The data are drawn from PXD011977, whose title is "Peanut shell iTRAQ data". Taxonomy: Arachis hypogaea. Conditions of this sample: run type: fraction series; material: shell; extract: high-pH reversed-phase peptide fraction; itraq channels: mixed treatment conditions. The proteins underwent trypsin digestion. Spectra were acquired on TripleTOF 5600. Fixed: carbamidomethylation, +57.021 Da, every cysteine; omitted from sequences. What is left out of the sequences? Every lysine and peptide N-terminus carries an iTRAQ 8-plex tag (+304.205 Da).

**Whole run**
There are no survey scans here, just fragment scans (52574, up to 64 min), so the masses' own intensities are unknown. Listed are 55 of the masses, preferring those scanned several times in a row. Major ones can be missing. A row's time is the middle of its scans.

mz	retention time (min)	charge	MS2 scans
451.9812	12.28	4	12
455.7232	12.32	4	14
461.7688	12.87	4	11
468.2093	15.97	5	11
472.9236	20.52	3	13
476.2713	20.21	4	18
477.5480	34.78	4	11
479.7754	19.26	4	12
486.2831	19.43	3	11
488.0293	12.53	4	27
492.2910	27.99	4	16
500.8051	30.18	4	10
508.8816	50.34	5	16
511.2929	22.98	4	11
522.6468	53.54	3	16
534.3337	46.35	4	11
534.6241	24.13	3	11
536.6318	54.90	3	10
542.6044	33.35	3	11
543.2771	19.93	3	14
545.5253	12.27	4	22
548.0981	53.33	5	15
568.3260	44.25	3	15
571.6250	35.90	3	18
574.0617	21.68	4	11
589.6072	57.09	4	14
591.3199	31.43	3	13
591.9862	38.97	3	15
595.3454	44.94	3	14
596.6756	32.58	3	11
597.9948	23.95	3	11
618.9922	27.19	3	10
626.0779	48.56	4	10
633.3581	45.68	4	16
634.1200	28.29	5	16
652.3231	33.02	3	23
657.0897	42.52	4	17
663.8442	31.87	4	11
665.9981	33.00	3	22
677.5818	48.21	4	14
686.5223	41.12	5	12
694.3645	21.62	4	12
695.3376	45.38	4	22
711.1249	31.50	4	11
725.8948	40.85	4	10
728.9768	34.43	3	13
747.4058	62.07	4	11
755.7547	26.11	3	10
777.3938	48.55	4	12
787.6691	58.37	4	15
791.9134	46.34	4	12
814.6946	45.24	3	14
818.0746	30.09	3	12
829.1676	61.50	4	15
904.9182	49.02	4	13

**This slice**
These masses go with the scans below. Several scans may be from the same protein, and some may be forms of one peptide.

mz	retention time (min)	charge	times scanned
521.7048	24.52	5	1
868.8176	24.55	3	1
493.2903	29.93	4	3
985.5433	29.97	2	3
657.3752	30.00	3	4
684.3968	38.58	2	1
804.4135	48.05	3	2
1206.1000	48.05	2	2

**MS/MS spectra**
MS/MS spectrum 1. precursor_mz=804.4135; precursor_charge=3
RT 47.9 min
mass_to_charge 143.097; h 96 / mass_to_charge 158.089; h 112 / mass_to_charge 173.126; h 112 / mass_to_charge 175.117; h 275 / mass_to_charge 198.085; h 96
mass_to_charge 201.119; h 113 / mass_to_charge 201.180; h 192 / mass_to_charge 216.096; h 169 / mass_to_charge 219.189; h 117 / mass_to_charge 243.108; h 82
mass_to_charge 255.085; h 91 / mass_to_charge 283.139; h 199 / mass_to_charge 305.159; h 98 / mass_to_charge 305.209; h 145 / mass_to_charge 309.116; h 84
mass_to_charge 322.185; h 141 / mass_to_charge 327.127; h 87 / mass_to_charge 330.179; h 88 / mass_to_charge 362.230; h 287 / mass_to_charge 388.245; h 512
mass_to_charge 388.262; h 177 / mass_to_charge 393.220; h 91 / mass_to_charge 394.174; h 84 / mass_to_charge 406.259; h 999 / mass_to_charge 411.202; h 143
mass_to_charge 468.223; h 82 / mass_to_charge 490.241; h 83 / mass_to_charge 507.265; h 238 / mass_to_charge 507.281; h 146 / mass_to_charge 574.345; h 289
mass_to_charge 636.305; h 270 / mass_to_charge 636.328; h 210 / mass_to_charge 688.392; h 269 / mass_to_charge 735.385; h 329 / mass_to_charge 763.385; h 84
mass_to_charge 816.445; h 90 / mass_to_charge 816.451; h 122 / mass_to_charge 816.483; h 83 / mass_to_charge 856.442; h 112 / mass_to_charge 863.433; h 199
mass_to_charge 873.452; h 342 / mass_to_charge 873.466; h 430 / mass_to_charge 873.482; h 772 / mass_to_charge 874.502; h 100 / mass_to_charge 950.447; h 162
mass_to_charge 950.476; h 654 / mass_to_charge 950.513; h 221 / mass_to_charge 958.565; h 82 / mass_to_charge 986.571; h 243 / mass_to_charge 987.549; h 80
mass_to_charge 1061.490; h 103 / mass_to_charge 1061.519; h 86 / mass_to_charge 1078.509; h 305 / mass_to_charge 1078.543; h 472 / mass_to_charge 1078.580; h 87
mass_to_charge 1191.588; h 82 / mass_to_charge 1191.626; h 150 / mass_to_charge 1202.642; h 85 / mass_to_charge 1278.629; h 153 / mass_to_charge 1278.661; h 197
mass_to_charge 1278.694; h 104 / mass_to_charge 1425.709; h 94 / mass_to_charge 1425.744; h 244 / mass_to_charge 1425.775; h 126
Ions assigned: y1 +R = 175.117 | y2 +F = 322.185 | y3 +A = 393.220 | y4 +N = 507.265 | y5 +E = 636.305 | y6 +V = 735.385 | y7 +Q = 863.433 | y8 +S = 950.476 | y9 +Q = 1078.543 | y10 +I = 1191.626 | y11 +S = 1278.629 | y12 +F = 1425.709 | b1 +T = 406.259 | b3 +PA = 574.345 | b4 +N = 688.392 | b5 +Q = 816.451 | b6 +G = 873.466 | b7 +I = 986.571 | y1-NH3 = 158.089 | y2-NH3 = 305.159 | y4-NH3 = 490.241 | y9-NH3 = 1061.490 | b6-NH3 = 856.442 | b9-H2O = 1202.642 | QS-H2O internal = 198.085 | QS internal = 216.096 | NQ internal = 243.108 | PAN internal = 283.139 | intact tag = 305.209
Sequences that fit:
1. TPANQGIFSIQSQVENAFR (99%)
From: aspartate--tRNA ligase (Ahy_A06g030553, A0A445CWQ9)

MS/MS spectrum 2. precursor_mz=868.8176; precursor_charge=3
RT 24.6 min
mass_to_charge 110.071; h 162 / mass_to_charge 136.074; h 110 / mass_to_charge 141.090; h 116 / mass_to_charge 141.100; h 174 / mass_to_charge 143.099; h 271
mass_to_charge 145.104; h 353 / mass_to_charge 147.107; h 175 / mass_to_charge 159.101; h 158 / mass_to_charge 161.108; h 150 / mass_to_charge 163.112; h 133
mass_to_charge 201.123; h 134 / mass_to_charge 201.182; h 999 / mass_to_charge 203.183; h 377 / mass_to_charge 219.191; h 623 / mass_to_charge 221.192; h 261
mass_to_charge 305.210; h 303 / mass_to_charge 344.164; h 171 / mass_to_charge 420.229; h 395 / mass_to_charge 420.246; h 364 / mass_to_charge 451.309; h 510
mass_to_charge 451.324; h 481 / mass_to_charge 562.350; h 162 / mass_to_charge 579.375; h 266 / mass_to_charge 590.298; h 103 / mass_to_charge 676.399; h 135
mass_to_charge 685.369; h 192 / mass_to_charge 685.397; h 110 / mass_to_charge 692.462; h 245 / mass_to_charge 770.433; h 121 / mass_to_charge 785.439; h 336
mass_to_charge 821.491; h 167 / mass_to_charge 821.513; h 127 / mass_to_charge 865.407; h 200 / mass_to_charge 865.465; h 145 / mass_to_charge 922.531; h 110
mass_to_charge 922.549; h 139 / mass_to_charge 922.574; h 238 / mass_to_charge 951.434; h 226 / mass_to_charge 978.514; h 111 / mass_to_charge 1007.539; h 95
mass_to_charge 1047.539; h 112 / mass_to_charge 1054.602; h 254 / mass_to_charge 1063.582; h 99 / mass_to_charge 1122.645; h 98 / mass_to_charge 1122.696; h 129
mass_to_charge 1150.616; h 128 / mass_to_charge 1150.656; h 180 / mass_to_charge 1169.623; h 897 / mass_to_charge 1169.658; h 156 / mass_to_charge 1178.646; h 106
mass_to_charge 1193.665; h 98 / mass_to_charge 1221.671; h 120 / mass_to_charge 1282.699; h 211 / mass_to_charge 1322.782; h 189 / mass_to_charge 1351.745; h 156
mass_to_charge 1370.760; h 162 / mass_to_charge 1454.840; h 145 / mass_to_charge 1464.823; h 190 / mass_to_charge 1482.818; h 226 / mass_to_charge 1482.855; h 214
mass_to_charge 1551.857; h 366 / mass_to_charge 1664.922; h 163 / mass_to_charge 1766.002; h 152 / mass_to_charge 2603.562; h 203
Ions assigned: y1 +K = 451.324 | y2 +Q = 579.375 | y3 +L = 692.462 | y4 +E = 821.513 | y5 +T = 922.549 | y7 +SI = 1122.645 | y9 +SL = 1322.782 | b1 +D = 420.246 | b4 +SKD = 1054.602 | b5 +D = 1169.623 | b6 +I = 1282.699 | b7²⁺ +S = 685.369 | b8 +L = 1482.818 | b9²⁺ +S = 785.439 | y2-NH3 = 562.350 | b7-H2O = 1351.745 | b8-H2O = 1464.823 | b9-H2O = 1551.857 | b10-H2O = 1664.922 | b11-H2O = 1766.002 | intact tag = 305.210
Sequences that fit:
1. DSKDDISLSITELQK (99%)
From: ATP synthase subunit gamma (Ahy_A10g047851, A0A445B3M2)

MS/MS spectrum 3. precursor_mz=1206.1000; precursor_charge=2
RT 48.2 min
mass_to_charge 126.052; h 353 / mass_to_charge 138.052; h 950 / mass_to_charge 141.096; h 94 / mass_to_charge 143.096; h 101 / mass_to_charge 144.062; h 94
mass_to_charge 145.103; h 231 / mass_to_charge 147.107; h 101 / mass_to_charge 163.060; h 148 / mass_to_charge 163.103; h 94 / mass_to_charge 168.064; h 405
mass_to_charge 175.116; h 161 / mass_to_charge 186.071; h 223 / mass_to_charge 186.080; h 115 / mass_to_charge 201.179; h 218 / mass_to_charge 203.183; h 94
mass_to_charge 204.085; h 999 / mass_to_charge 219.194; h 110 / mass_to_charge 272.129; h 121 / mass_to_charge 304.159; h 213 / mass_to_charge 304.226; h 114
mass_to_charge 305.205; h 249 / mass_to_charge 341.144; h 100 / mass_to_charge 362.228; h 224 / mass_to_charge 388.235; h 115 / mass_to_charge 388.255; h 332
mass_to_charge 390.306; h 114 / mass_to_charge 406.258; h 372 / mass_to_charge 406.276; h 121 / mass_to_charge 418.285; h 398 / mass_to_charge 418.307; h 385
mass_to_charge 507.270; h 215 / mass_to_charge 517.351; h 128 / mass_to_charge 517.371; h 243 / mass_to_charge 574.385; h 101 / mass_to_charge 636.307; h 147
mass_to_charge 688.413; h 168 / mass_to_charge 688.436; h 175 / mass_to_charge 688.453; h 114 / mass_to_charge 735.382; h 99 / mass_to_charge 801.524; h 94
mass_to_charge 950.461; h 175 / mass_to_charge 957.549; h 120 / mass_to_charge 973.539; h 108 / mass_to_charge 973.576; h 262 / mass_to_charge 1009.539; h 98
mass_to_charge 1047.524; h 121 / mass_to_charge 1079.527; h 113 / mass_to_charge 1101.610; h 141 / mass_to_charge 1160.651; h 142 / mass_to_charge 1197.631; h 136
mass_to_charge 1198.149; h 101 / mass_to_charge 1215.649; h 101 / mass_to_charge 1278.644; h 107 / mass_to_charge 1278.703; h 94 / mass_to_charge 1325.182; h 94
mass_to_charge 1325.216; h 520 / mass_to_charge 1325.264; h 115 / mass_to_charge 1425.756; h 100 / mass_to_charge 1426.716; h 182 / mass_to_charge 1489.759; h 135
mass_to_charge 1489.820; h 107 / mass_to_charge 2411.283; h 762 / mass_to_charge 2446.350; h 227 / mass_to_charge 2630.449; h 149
Same neutral mass as scan 1, in a different charge state and at about the same time. The peaks in common include that scan's b1, y1, y4, y5, y6, y8 and y11.
Ions assigned: y1 +R = 175.116 | y4 +NAF = 507.270 | y5 +E = 636.307 | y6 +V = 735.382 | y8 +SQ = 950.461 | y11 +SIQ = 1278.644 | b1 +T = 406.258 | p-NH3²⁺ = 1197.631
Sequences that fit:
1. TPANQGIFSIQSQVENAFR (90%)
From: aspartate--tRNA ligase (Ahy_A06g030553, A0A445CWQ9)

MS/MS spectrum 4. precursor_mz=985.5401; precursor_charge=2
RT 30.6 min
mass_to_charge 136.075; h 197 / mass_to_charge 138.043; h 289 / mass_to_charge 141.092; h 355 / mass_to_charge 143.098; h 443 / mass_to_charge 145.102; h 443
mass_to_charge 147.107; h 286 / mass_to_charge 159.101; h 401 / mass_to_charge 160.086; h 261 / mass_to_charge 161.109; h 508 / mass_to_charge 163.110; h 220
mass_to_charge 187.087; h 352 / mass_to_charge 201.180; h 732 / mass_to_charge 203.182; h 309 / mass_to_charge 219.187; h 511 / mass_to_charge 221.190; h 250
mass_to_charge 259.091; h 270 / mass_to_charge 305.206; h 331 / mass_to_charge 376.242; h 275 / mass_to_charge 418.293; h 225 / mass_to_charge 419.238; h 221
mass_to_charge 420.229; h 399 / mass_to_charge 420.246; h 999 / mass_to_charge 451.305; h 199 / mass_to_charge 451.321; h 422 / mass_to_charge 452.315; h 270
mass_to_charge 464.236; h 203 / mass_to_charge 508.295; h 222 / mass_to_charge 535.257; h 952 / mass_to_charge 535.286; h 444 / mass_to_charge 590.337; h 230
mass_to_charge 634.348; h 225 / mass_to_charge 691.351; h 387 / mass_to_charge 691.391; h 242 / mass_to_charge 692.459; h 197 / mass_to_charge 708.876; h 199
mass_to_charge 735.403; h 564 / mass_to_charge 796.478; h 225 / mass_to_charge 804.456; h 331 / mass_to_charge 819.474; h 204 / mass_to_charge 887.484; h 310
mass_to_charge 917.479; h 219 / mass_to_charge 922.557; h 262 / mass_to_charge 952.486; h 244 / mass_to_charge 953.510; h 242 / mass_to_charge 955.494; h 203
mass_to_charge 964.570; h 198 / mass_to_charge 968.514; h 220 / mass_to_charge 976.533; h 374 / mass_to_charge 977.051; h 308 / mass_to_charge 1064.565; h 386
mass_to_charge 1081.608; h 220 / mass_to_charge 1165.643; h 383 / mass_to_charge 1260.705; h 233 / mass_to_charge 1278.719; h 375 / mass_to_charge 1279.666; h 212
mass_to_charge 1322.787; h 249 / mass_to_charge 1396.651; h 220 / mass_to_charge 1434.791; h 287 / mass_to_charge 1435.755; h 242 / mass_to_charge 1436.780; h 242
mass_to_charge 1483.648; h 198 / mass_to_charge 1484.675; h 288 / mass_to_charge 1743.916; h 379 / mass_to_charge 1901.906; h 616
Relative to scan 2, this peptide measures about 634.37 Da lighter. Shared peaks include scan 2's b1, y1, y3, y5 and y9. Moved by the same mass: scan 2's b5 to 535.257 (b2 here).
Ions assigned: y1 +K = 451.321 | y3 +LQ = 692.459 | y5 +TE = 922.557 | y9 = 1322.787 | b1 +D = 420.246 | b2 +D = 535.257 | b6-H2O = 917.479 | p-NH3²⁺ = 977.051
Sequences that fit:
1. DDISLSITELQK (95%)
From: ATP synthase subunit gamma (Ahy_A10g047851, A0A445B3M2)

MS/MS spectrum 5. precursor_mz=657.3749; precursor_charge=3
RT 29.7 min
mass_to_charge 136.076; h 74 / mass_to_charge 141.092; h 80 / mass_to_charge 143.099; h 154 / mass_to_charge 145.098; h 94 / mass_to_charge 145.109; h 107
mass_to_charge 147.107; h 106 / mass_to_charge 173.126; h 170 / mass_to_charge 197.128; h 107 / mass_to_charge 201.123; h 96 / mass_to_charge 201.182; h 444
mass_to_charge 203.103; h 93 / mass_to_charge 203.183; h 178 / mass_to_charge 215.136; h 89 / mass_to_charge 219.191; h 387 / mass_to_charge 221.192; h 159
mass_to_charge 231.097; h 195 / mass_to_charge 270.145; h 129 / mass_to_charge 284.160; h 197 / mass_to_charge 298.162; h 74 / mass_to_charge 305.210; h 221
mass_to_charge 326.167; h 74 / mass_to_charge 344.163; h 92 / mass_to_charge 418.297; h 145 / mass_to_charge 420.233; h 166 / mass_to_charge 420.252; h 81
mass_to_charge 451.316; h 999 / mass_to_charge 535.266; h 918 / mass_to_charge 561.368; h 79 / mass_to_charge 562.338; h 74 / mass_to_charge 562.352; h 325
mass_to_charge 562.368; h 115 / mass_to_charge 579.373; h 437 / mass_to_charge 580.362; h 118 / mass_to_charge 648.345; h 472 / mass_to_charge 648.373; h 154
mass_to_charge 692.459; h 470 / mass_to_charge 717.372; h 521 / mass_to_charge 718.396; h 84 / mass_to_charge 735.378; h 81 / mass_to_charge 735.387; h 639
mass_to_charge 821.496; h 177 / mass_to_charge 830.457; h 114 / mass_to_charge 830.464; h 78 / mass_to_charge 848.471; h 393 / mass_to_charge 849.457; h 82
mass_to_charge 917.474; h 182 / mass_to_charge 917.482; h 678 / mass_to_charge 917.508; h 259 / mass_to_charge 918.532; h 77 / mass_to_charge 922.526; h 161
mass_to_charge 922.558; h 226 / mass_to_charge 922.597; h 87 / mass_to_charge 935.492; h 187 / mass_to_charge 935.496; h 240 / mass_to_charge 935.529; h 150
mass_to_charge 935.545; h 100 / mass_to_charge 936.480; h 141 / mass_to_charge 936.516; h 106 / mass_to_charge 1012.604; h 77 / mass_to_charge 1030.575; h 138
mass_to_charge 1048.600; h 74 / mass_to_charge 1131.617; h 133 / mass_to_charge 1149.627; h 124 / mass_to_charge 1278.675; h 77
Same neutral mass as scan 4, in a different charge state. The peaks in common include that scan's b2, y1, y3 and y5.
Ions assigned: y1 +K = 451.316 | y2 +Q = 579.373 | y3 +L = 692.459 | y4 +E = 821.496 | y5 +T = 922.558 | b1 +D = 420.233 | b2 +D = 535.266 | b3 +I = 648.345 | b4 +S = 735.387 | b5 +L = 848.471 | b6 +S = 935.496 | b7 +I = 1048.600 | b8 +T = 1149.627 | b9 +E = 1278.675 | y2-H2O = 561.368 | y2-NH3 = 562.352 | b4-H2O = 717.372 | b5-H2O = 830.457 | b6-H2O = 917.482 | b7-H2O = 1030.575 | b8-H2O = 1131.617 | IS-CO internal = 173.126 | IT-H2O internal = 197.128 | IS internal = 201.123 | TE-CO internal = 203.103 | IT internal = 215.136 | TE internal = 231.097 | intact tag = 305.210
Sequences that fit:
1. DDISLSITELQK (99%)
From: ATP synthase subunit gamma (Ahy_A10g047851, A0A445B3M2)

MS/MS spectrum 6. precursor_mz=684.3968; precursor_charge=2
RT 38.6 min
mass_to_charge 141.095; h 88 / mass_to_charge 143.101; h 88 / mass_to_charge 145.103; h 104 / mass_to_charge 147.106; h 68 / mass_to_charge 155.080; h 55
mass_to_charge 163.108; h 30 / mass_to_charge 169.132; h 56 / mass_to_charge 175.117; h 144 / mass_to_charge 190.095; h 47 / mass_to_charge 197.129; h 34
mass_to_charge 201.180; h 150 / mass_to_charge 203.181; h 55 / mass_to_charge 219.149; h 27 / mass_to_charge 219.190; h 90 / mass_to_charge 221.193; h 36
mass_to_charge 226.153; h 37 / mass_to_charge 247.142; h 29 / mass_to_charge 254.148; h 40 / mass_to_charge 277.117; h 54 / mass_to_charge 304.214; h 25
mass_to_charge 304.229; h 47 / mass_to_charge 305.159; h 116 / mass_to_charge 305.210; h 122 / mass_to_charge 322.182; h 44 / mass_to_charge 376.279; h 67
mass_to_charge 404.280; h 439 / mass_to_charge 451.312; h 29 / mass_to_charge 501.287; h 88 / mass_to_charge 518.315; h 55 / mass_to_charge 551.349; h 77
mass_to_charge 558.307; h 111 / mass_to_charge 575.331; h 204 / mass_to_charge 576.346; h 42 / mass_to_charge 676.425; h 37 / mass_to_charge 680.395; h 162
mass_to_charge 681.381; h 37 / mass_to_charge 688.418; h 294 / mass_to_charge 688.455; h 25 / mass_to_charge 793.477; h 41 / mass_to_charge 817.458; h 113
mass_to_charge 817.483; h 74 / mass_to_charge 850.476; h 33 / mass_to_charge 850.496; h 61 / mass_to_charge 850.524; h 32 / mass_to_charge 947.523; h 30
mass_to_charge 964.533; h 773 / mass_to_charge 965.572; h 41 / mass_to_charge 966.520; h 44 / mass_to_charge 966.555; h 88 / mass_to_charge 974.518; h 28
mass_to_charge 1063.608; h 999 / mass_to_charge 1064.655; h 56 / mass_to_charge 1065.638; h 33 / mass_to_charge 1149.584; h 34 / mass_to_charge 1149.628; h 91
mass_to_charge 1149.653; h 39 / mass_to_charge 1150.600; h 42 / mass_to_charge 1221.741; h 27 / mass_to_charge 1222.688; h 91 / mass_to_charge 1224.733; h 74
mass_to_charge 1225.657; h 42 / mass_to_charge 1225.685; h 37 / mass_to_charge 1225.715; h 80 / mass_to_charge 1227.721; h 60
Ions assigned: y1 +R = 175.117 | y2 +F = 322.182 | y4 +PV = 518.315 | y5 +G = 575.331 | y6 +I = 688.418 | y7 +E = 817.458 | y8 +F = 964.533 | b1 +V = 404.280 | b2 +F = 551.349 | b3 +E = 680.395 | b4 +I = 793.477 | b5 +G = 850.496 | y2-NH3 = 305.159 | y4-NH3 = 501.287 | y5-NH3 = 558.307 | GP internal = 155.080 | PV-CO internal = 169.132 | PV internal = 197.129 | GPV internal = 254.148 | FE internal = 277.117
Sequences that fit:
1. VFEIGPVFR (99%)
From: aspartate--tRNA ligase (Ahy_A06g030553, A0A445CWQ9)

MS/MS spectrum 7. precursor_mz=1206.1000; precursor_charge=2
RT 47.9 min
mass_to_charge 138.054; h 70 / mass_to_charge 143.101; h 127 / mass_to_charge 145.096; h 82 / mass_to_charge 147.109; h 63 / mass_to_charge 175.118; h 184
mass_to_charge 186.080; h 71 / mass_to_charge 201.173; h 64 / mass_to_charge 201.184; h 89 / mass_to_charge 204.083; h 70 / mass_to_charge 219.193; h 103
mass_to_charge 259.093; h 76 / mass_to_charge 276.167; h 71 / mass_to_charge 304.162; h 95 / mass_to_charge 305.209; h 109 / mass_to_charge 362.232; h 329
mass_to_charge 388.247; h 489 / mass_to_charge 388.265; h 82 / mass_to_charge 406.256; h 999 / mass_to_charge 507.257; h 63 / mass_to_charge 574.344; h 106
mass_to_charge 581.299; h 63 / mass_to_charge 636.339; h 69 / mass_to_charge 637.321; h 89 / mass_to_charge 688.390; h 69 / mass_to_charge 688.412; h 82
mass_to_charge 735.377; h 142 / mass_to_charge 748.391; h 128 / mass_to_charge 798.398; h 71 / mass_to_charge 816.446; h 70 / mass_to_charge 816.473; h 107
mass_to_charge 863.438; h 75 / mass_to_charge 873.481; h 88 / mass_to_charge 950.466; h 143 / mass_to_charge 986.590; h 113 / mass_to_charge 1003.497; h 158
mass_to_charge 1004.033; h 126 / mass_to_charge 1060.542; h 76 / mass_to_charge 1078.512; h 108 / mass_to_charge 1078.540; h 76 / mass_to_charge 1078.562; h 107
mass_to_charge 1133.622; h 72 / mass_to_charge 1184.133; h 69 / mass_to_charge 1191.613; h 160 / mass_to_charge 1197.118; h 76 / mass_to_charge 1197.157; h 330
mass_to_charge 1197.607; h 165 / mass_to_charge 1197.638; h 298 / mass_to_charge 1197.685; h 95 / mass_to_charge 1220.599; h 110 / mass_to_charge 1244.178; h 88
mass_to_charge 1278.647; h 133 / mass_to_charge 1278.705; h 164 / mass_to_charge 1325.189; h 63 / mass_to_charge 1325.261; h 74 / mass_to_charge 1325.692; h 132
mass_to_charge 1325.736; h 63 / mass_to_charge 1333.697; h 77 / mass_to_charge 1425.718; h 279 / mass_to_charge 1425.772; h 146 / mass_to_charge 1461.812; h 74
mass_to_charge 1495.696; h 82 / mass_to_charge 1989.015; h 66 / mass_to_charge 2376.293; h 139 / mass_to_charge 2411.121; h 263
Same precursor as scan 3 and at about the same time. Shared peaks include that scan's b1, y1, y6, y8 and y11.
Ions assigned: y1 +R = 175.118 | y6 = 735.377 | y7 +Q = 863.438 | y8 +S = 950.466 | y9 +Q = 1078.540 | y10 +I = 1191.613 | y11 +S = 1278.647 | y12 +F = 1425.718 | y14²⁺ +GI = 798.398 | y18²⁺ = 1003.497 | b1 +T = 406.256 | b3 +PA = 574.344 | b4 +N = 688.390 | b5 +Q = 816.446 | b6 +G = 873.481 | b8 +IF = 1133.622 | b11 +SIQ = 1461.812 | y18-NH3 = 1989.015 | p-H2O²⁺ = 1197.118 | p-NH3²⁺ = 1197.607 | PANQGI internal = 581.299
Sequences that fit:
1. TPANQGIFSIQSQVENAFR (99%)
From: aspartate--tRNA ligase (Ahy_A06g030553, A0A445CWQ9)

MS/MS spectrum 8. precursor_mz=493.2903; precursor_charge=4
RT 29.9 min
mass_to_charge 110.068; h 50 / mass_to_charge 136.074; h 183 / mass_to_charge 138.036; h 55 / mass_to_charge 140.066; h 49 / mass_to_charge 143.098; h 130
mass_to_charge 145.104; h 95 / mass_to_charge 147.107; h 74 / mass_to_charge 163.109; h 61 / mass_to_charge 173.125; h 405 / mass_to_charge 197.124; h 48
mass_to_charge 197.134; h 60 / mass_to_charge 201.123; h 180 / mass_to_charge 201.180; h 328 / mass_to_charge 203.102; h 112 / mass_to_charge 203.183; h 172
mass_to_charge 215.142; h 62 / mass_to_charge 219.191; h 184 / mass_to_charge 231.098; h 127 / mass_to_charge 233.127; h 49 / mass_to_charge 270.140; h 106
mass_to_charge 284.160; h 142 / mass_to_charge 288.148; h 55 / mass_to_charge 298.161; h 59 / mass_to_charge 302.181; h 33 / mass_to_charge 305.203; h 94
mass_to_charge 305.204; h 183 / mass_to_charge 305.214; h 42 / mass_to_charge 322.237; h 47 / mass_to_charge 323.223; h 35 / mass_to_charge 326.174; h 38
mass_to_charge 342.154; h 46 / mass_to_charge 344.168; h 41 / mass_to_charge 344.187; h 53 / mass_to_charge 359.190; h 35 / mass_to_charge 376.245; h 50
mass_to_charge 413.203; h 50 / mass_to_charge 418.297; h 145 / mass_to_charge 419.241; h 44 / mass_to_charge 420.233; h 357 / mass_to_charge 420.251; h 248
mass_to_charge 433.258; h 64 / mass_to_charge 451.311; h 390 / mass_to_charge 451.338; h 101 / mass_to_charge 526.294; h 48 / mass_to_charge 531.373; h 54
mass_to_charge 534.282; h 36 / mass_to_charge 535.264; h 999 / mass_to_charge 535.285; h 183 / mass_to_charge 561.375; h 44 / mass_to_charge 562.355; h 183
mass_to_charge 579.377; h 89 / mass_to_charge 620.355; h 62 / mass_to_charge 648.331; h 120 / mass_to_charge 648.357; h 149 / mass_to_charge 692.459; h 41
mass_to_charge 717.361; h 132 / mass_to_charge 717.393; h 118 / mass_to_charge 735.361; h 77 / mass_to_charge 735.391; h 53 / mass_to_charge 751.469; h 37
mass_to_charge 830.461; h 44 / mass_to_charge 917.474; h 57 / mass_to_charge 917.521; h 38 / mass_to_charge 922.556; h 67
Same neutral mass as scan 5, in a different charge state and at about the same time. The peaks in common include scan 5's b1, b2, b3, b4, y1, y2, y3 and y5.
Ions assigned: y1 +K = 451.311 | y2 +Q = 579.377 | y3 +L = 692.459 | y5 +TE = 922.556 | b1 +D = 420.233 | b2 +D = 535.264 | b3 +I = 648.357 | b4 +S = 735.391 | y2-NH3 = 562.355 | b4-H2O = 717.361 | b5-H2O = 830.461 | b6-H2O = 917.474 | a3 = 620.355 | intact tag = 305.214
Sequences that fit:
1. DDISLSITELQK (99%)
From: ATP synthase subunit gamma (Ahy_A10g047851, A0A445B3M2)

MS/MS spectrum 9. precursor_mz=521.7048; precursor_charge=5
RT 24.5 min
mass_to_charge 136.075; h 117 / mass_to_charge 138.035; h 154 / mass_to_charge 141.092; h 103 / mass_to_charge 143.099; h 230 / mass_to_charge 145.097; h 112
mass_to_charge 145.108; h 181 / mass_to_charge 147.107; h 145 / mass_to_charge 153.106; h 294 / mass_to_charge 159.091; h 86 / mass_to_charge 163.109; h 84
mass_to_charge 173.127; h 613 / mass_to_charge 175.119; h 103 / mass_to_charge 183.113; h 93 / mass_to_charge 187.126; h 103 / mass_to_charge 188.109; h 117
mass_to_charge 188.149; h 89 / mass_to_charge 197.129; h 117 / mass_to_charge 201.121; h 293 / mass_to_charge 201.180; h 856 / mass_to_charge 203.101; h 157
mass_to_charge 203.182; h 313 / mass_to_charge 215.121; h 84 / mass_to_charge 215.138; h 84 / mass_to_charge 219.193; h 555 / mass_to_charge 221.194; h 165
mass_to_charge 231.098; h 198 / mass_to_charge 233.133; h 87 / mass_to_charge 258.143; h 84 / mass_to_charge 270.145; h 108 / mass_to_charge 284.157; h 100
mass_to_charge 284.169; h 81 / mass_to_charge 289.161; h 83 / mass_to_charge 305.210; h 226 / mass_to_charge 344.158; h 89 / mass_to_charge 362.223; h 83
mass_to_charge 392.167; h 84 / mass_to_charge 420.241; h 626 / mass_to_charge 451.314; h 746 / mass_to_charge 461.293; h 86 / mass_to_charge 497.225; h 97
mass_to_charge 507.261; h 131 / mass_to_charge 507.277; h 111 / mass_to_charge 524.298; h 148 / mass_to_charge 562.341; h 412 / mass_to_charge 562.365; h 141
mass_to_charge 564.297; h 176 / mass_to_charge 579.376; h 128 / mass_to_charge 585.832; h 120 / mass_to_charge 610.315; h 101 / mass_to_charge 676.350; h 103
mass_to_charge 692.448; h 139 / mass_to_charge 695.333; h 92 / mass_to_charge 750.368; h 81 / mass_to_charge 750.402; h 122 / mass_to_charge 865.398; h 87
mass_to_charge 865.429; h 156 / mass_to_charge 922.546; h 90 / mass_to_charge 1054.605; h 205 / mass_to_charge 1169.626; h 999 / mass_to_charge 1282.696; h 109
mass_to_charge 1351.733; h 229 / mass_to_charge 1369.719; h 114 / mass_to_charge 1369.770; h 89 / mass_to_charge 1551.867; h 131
The same neutral mass as scan 2, in a different charge state and at about the same time. Recurring here: scan 2's b1, b4, b5, b6, y1, y2, y3 and y5.
Ions assigned: y1 +K = 451.314 | y2 +Q = 579.376 | y3 +L = 692.448 | y5 +TE = 922.546 | b1 +D = 420.241 | b2 +S = 507.277 | b4 +KD = 1054.605 | b5 +D = 1169.626 | b6 +I = 1282.696 | b7 +S = 1369.719 | y2-NH3 = 562.341 | b3-H2O²⁺ = 461.293 | b7-H2O = 1351.733 | b9-H2O = 1551.867 | intact tag = 305.210
Sequences that fit:
1. DSKDDISLSITELQK (99%)
From: ATP synthase subunit gamma (Ahy_A10g047851, A0A445B3M2)

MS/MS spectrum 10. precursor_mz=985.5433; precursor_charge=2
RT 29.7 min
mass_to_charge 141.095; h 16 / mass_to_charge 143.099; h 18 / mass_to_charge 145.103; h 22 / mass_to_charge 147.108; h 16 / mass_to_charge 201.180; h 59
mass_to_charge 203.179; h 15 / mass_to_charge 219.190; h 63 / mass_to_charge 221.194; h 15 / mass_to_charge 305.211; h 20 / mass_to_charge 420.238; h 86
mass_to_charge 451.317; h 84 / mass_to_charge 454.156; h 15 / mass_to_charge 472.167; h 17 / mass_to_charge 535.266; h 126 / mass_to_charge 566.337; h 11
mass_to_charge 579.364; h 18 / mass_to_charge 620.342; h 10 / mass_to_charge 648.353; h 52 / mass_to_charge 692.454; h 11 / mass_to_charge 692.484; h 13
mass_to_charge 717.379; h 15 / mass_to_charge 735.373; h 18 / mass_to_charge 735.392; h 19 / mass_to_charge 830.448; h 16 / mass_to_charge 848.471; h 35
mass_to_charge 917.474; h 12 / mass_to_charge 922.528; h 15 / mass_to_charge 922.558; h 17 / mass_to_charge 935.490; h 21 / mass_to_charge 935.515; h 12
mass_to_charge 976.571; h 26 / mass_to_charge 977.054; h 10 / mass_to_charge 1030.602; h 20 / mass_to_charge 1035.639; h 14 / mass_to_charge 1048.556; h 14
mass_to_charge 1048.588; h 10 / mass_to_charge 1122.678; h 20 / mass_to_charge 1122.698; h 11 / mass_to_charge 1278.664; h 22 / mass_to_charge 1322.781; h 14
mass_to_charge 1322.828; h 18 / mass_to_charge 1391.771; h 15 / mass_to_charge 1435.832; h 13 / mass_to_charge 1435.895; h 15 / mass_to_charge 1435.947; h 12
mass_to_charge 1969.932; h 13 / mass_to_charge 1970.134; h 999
Same precursor as scan 4. The peaks in common include scan 4's b1, b2, y1, y3, y5 and y9.
Ions assigned: y1 +K = 451.317 | y3 +LQ = 692.454 | y5 +TE = 922.558 | y6 +I = 1035.639 | y7 +S = 1122.678 | y9 +SL = 1322.781 | y10 +I = 1435.895 | b1 +D = 420.238 | b2 +D = 535.266 | b3 +I = 648.353 | b4 +S = 735.392 | b5 +L = 848.471 | b6 +S = 935.490 | b7 +I = 1048.588 | b9 +TE = 1278.664 | b10 +L = 1391.771 | b4-H2O = 717.379 | b5-H2O = 830.448 | b6-H2O = 917.474 | p-H2O²⁺ = 976.571 | p-NH3²⁺ = 977.054 | p = 1970.134 | intact tag = 305.211
Sequences that fit:
1. DDISLSITELQK (99%)
From: ATP synthase subunit gamma (Ahy_A10g047851, A0A445B3M2)

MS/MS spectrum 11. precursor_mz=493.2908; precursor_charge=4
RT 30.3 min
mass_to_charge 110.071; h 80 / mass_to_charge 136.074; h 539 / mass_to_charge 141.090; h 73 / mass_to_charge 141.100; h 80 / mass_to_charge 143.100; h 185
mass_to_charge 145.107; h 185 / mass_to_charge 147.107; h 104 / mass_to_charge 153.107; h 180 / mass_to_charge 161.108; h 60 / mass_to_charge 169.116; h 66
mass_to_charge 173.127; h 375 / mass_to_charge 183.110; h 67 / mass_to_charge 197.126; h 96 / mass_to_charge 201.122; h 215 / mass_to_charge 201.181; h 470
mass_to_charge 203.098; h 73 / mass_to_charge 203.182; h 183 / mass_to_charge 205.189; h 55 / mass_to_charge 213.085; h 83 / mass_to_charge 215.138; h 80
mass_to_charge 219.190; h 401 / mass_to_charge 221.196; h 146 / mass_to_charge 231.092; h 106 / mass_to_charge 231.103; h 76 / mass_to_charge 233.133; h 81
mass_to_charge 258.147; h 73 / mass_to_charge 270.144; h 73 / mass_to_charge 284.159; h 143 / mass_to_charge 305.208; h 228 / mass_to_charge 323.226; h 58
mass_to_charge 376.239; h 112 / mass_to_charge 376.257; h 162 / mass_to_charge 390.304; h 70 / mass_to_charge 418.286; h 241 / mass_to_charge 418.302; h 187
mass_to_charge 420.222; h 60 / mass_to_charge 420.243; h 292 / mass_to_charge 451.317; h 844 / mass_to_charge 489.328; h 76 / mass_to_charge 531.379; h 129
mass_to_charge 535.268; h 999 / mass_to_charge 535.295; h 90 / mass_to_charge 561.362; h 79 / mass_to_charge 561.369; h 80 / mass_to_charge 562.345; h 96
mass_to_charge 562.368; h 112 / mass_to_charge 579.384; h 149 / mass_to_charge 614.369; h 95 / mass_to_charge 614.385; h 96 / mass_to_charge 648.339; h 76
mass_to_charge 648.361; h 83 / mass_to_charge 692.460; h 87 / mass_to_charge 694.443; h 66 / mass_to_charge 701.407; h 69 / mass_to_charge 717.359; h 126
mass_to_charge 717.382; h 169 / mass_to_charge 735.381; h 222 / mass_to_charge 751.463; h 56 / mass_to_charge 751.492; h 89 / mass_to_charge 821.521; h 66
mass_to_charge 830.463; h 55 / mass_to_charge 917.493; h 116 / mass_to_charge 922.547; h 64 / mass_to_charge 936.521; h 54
Same precursor as scan 8 and at about the same time. The peaks in common include that scan's b1, b2, b3, b4, y1, y2, y3 and y5.
Ions assigned: y1 +K = 451.317 | y2 +Q = 579.384 | y3 +L = 692.460 | y5 +TE = 922.547 | b1 +D = 420.243 | b2 +D = 535.268 | b3 +I = 648.361 | b4 +S = 735.381 | y2-H2O = 561.369 | y2-NH3 = 562.345 | b4-H2O = 717.382 | b5-H2O = 830.463 | b6-H2O = 917.493
Sequences that fit:
1. DDISLSITELQK (99%)
From: ATP synthase subunit gamma (Ahy_A10g047851, A0A445B3M2)

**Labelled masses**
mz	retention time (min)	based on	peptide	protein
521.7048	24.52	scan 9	DSKDDISLSITELQK	ATP synthase subunit gamma (A0A445B3M2)
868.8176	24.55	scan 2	DSKDDISLSITELQK	ATP synthase subunit gamma (A0A445B3M2)
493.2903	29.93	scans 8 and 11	DDISLSITELQK	ATP synthase subunit gamma (A0A445B3M2)
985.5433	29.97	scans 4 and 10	DDISLSITELQK	ATP synthase subunit gamma (A0A445B3M2)
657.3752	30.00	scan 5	DDISLSITELQK	ATP synthase subunit gamma (A0A445B3M2)
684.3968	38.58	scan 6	VFEIGPVFR	aspartate--tRNA ligase (A0A445CWQ9)
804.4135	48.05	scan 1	TPANQGIFSIQSQVENAFR	aspartate--tRNA ligase (A0A445CWQ9)
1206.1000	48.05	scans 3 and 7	TPANQGIFSIQSQVENAFR	aspartate--tRNA ligase (A0A445CWQ9)

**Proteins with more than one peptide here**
- Scans 1, 3, 6 and 7: 2 peptides of aspartate--tRNA ligase (Ahy_A06g030553, A0A445CWQ9). These scans cover residues 234-252 and 310-318 of its 546 residues.
- Scans 2, 4, 5, 8, 9, 10 and 11: 2 peptides of ATP synthase subunit gamma (Ahy_A10g047851, A0A445B3M2). These scans cover residues 156-170 of its 321 residues.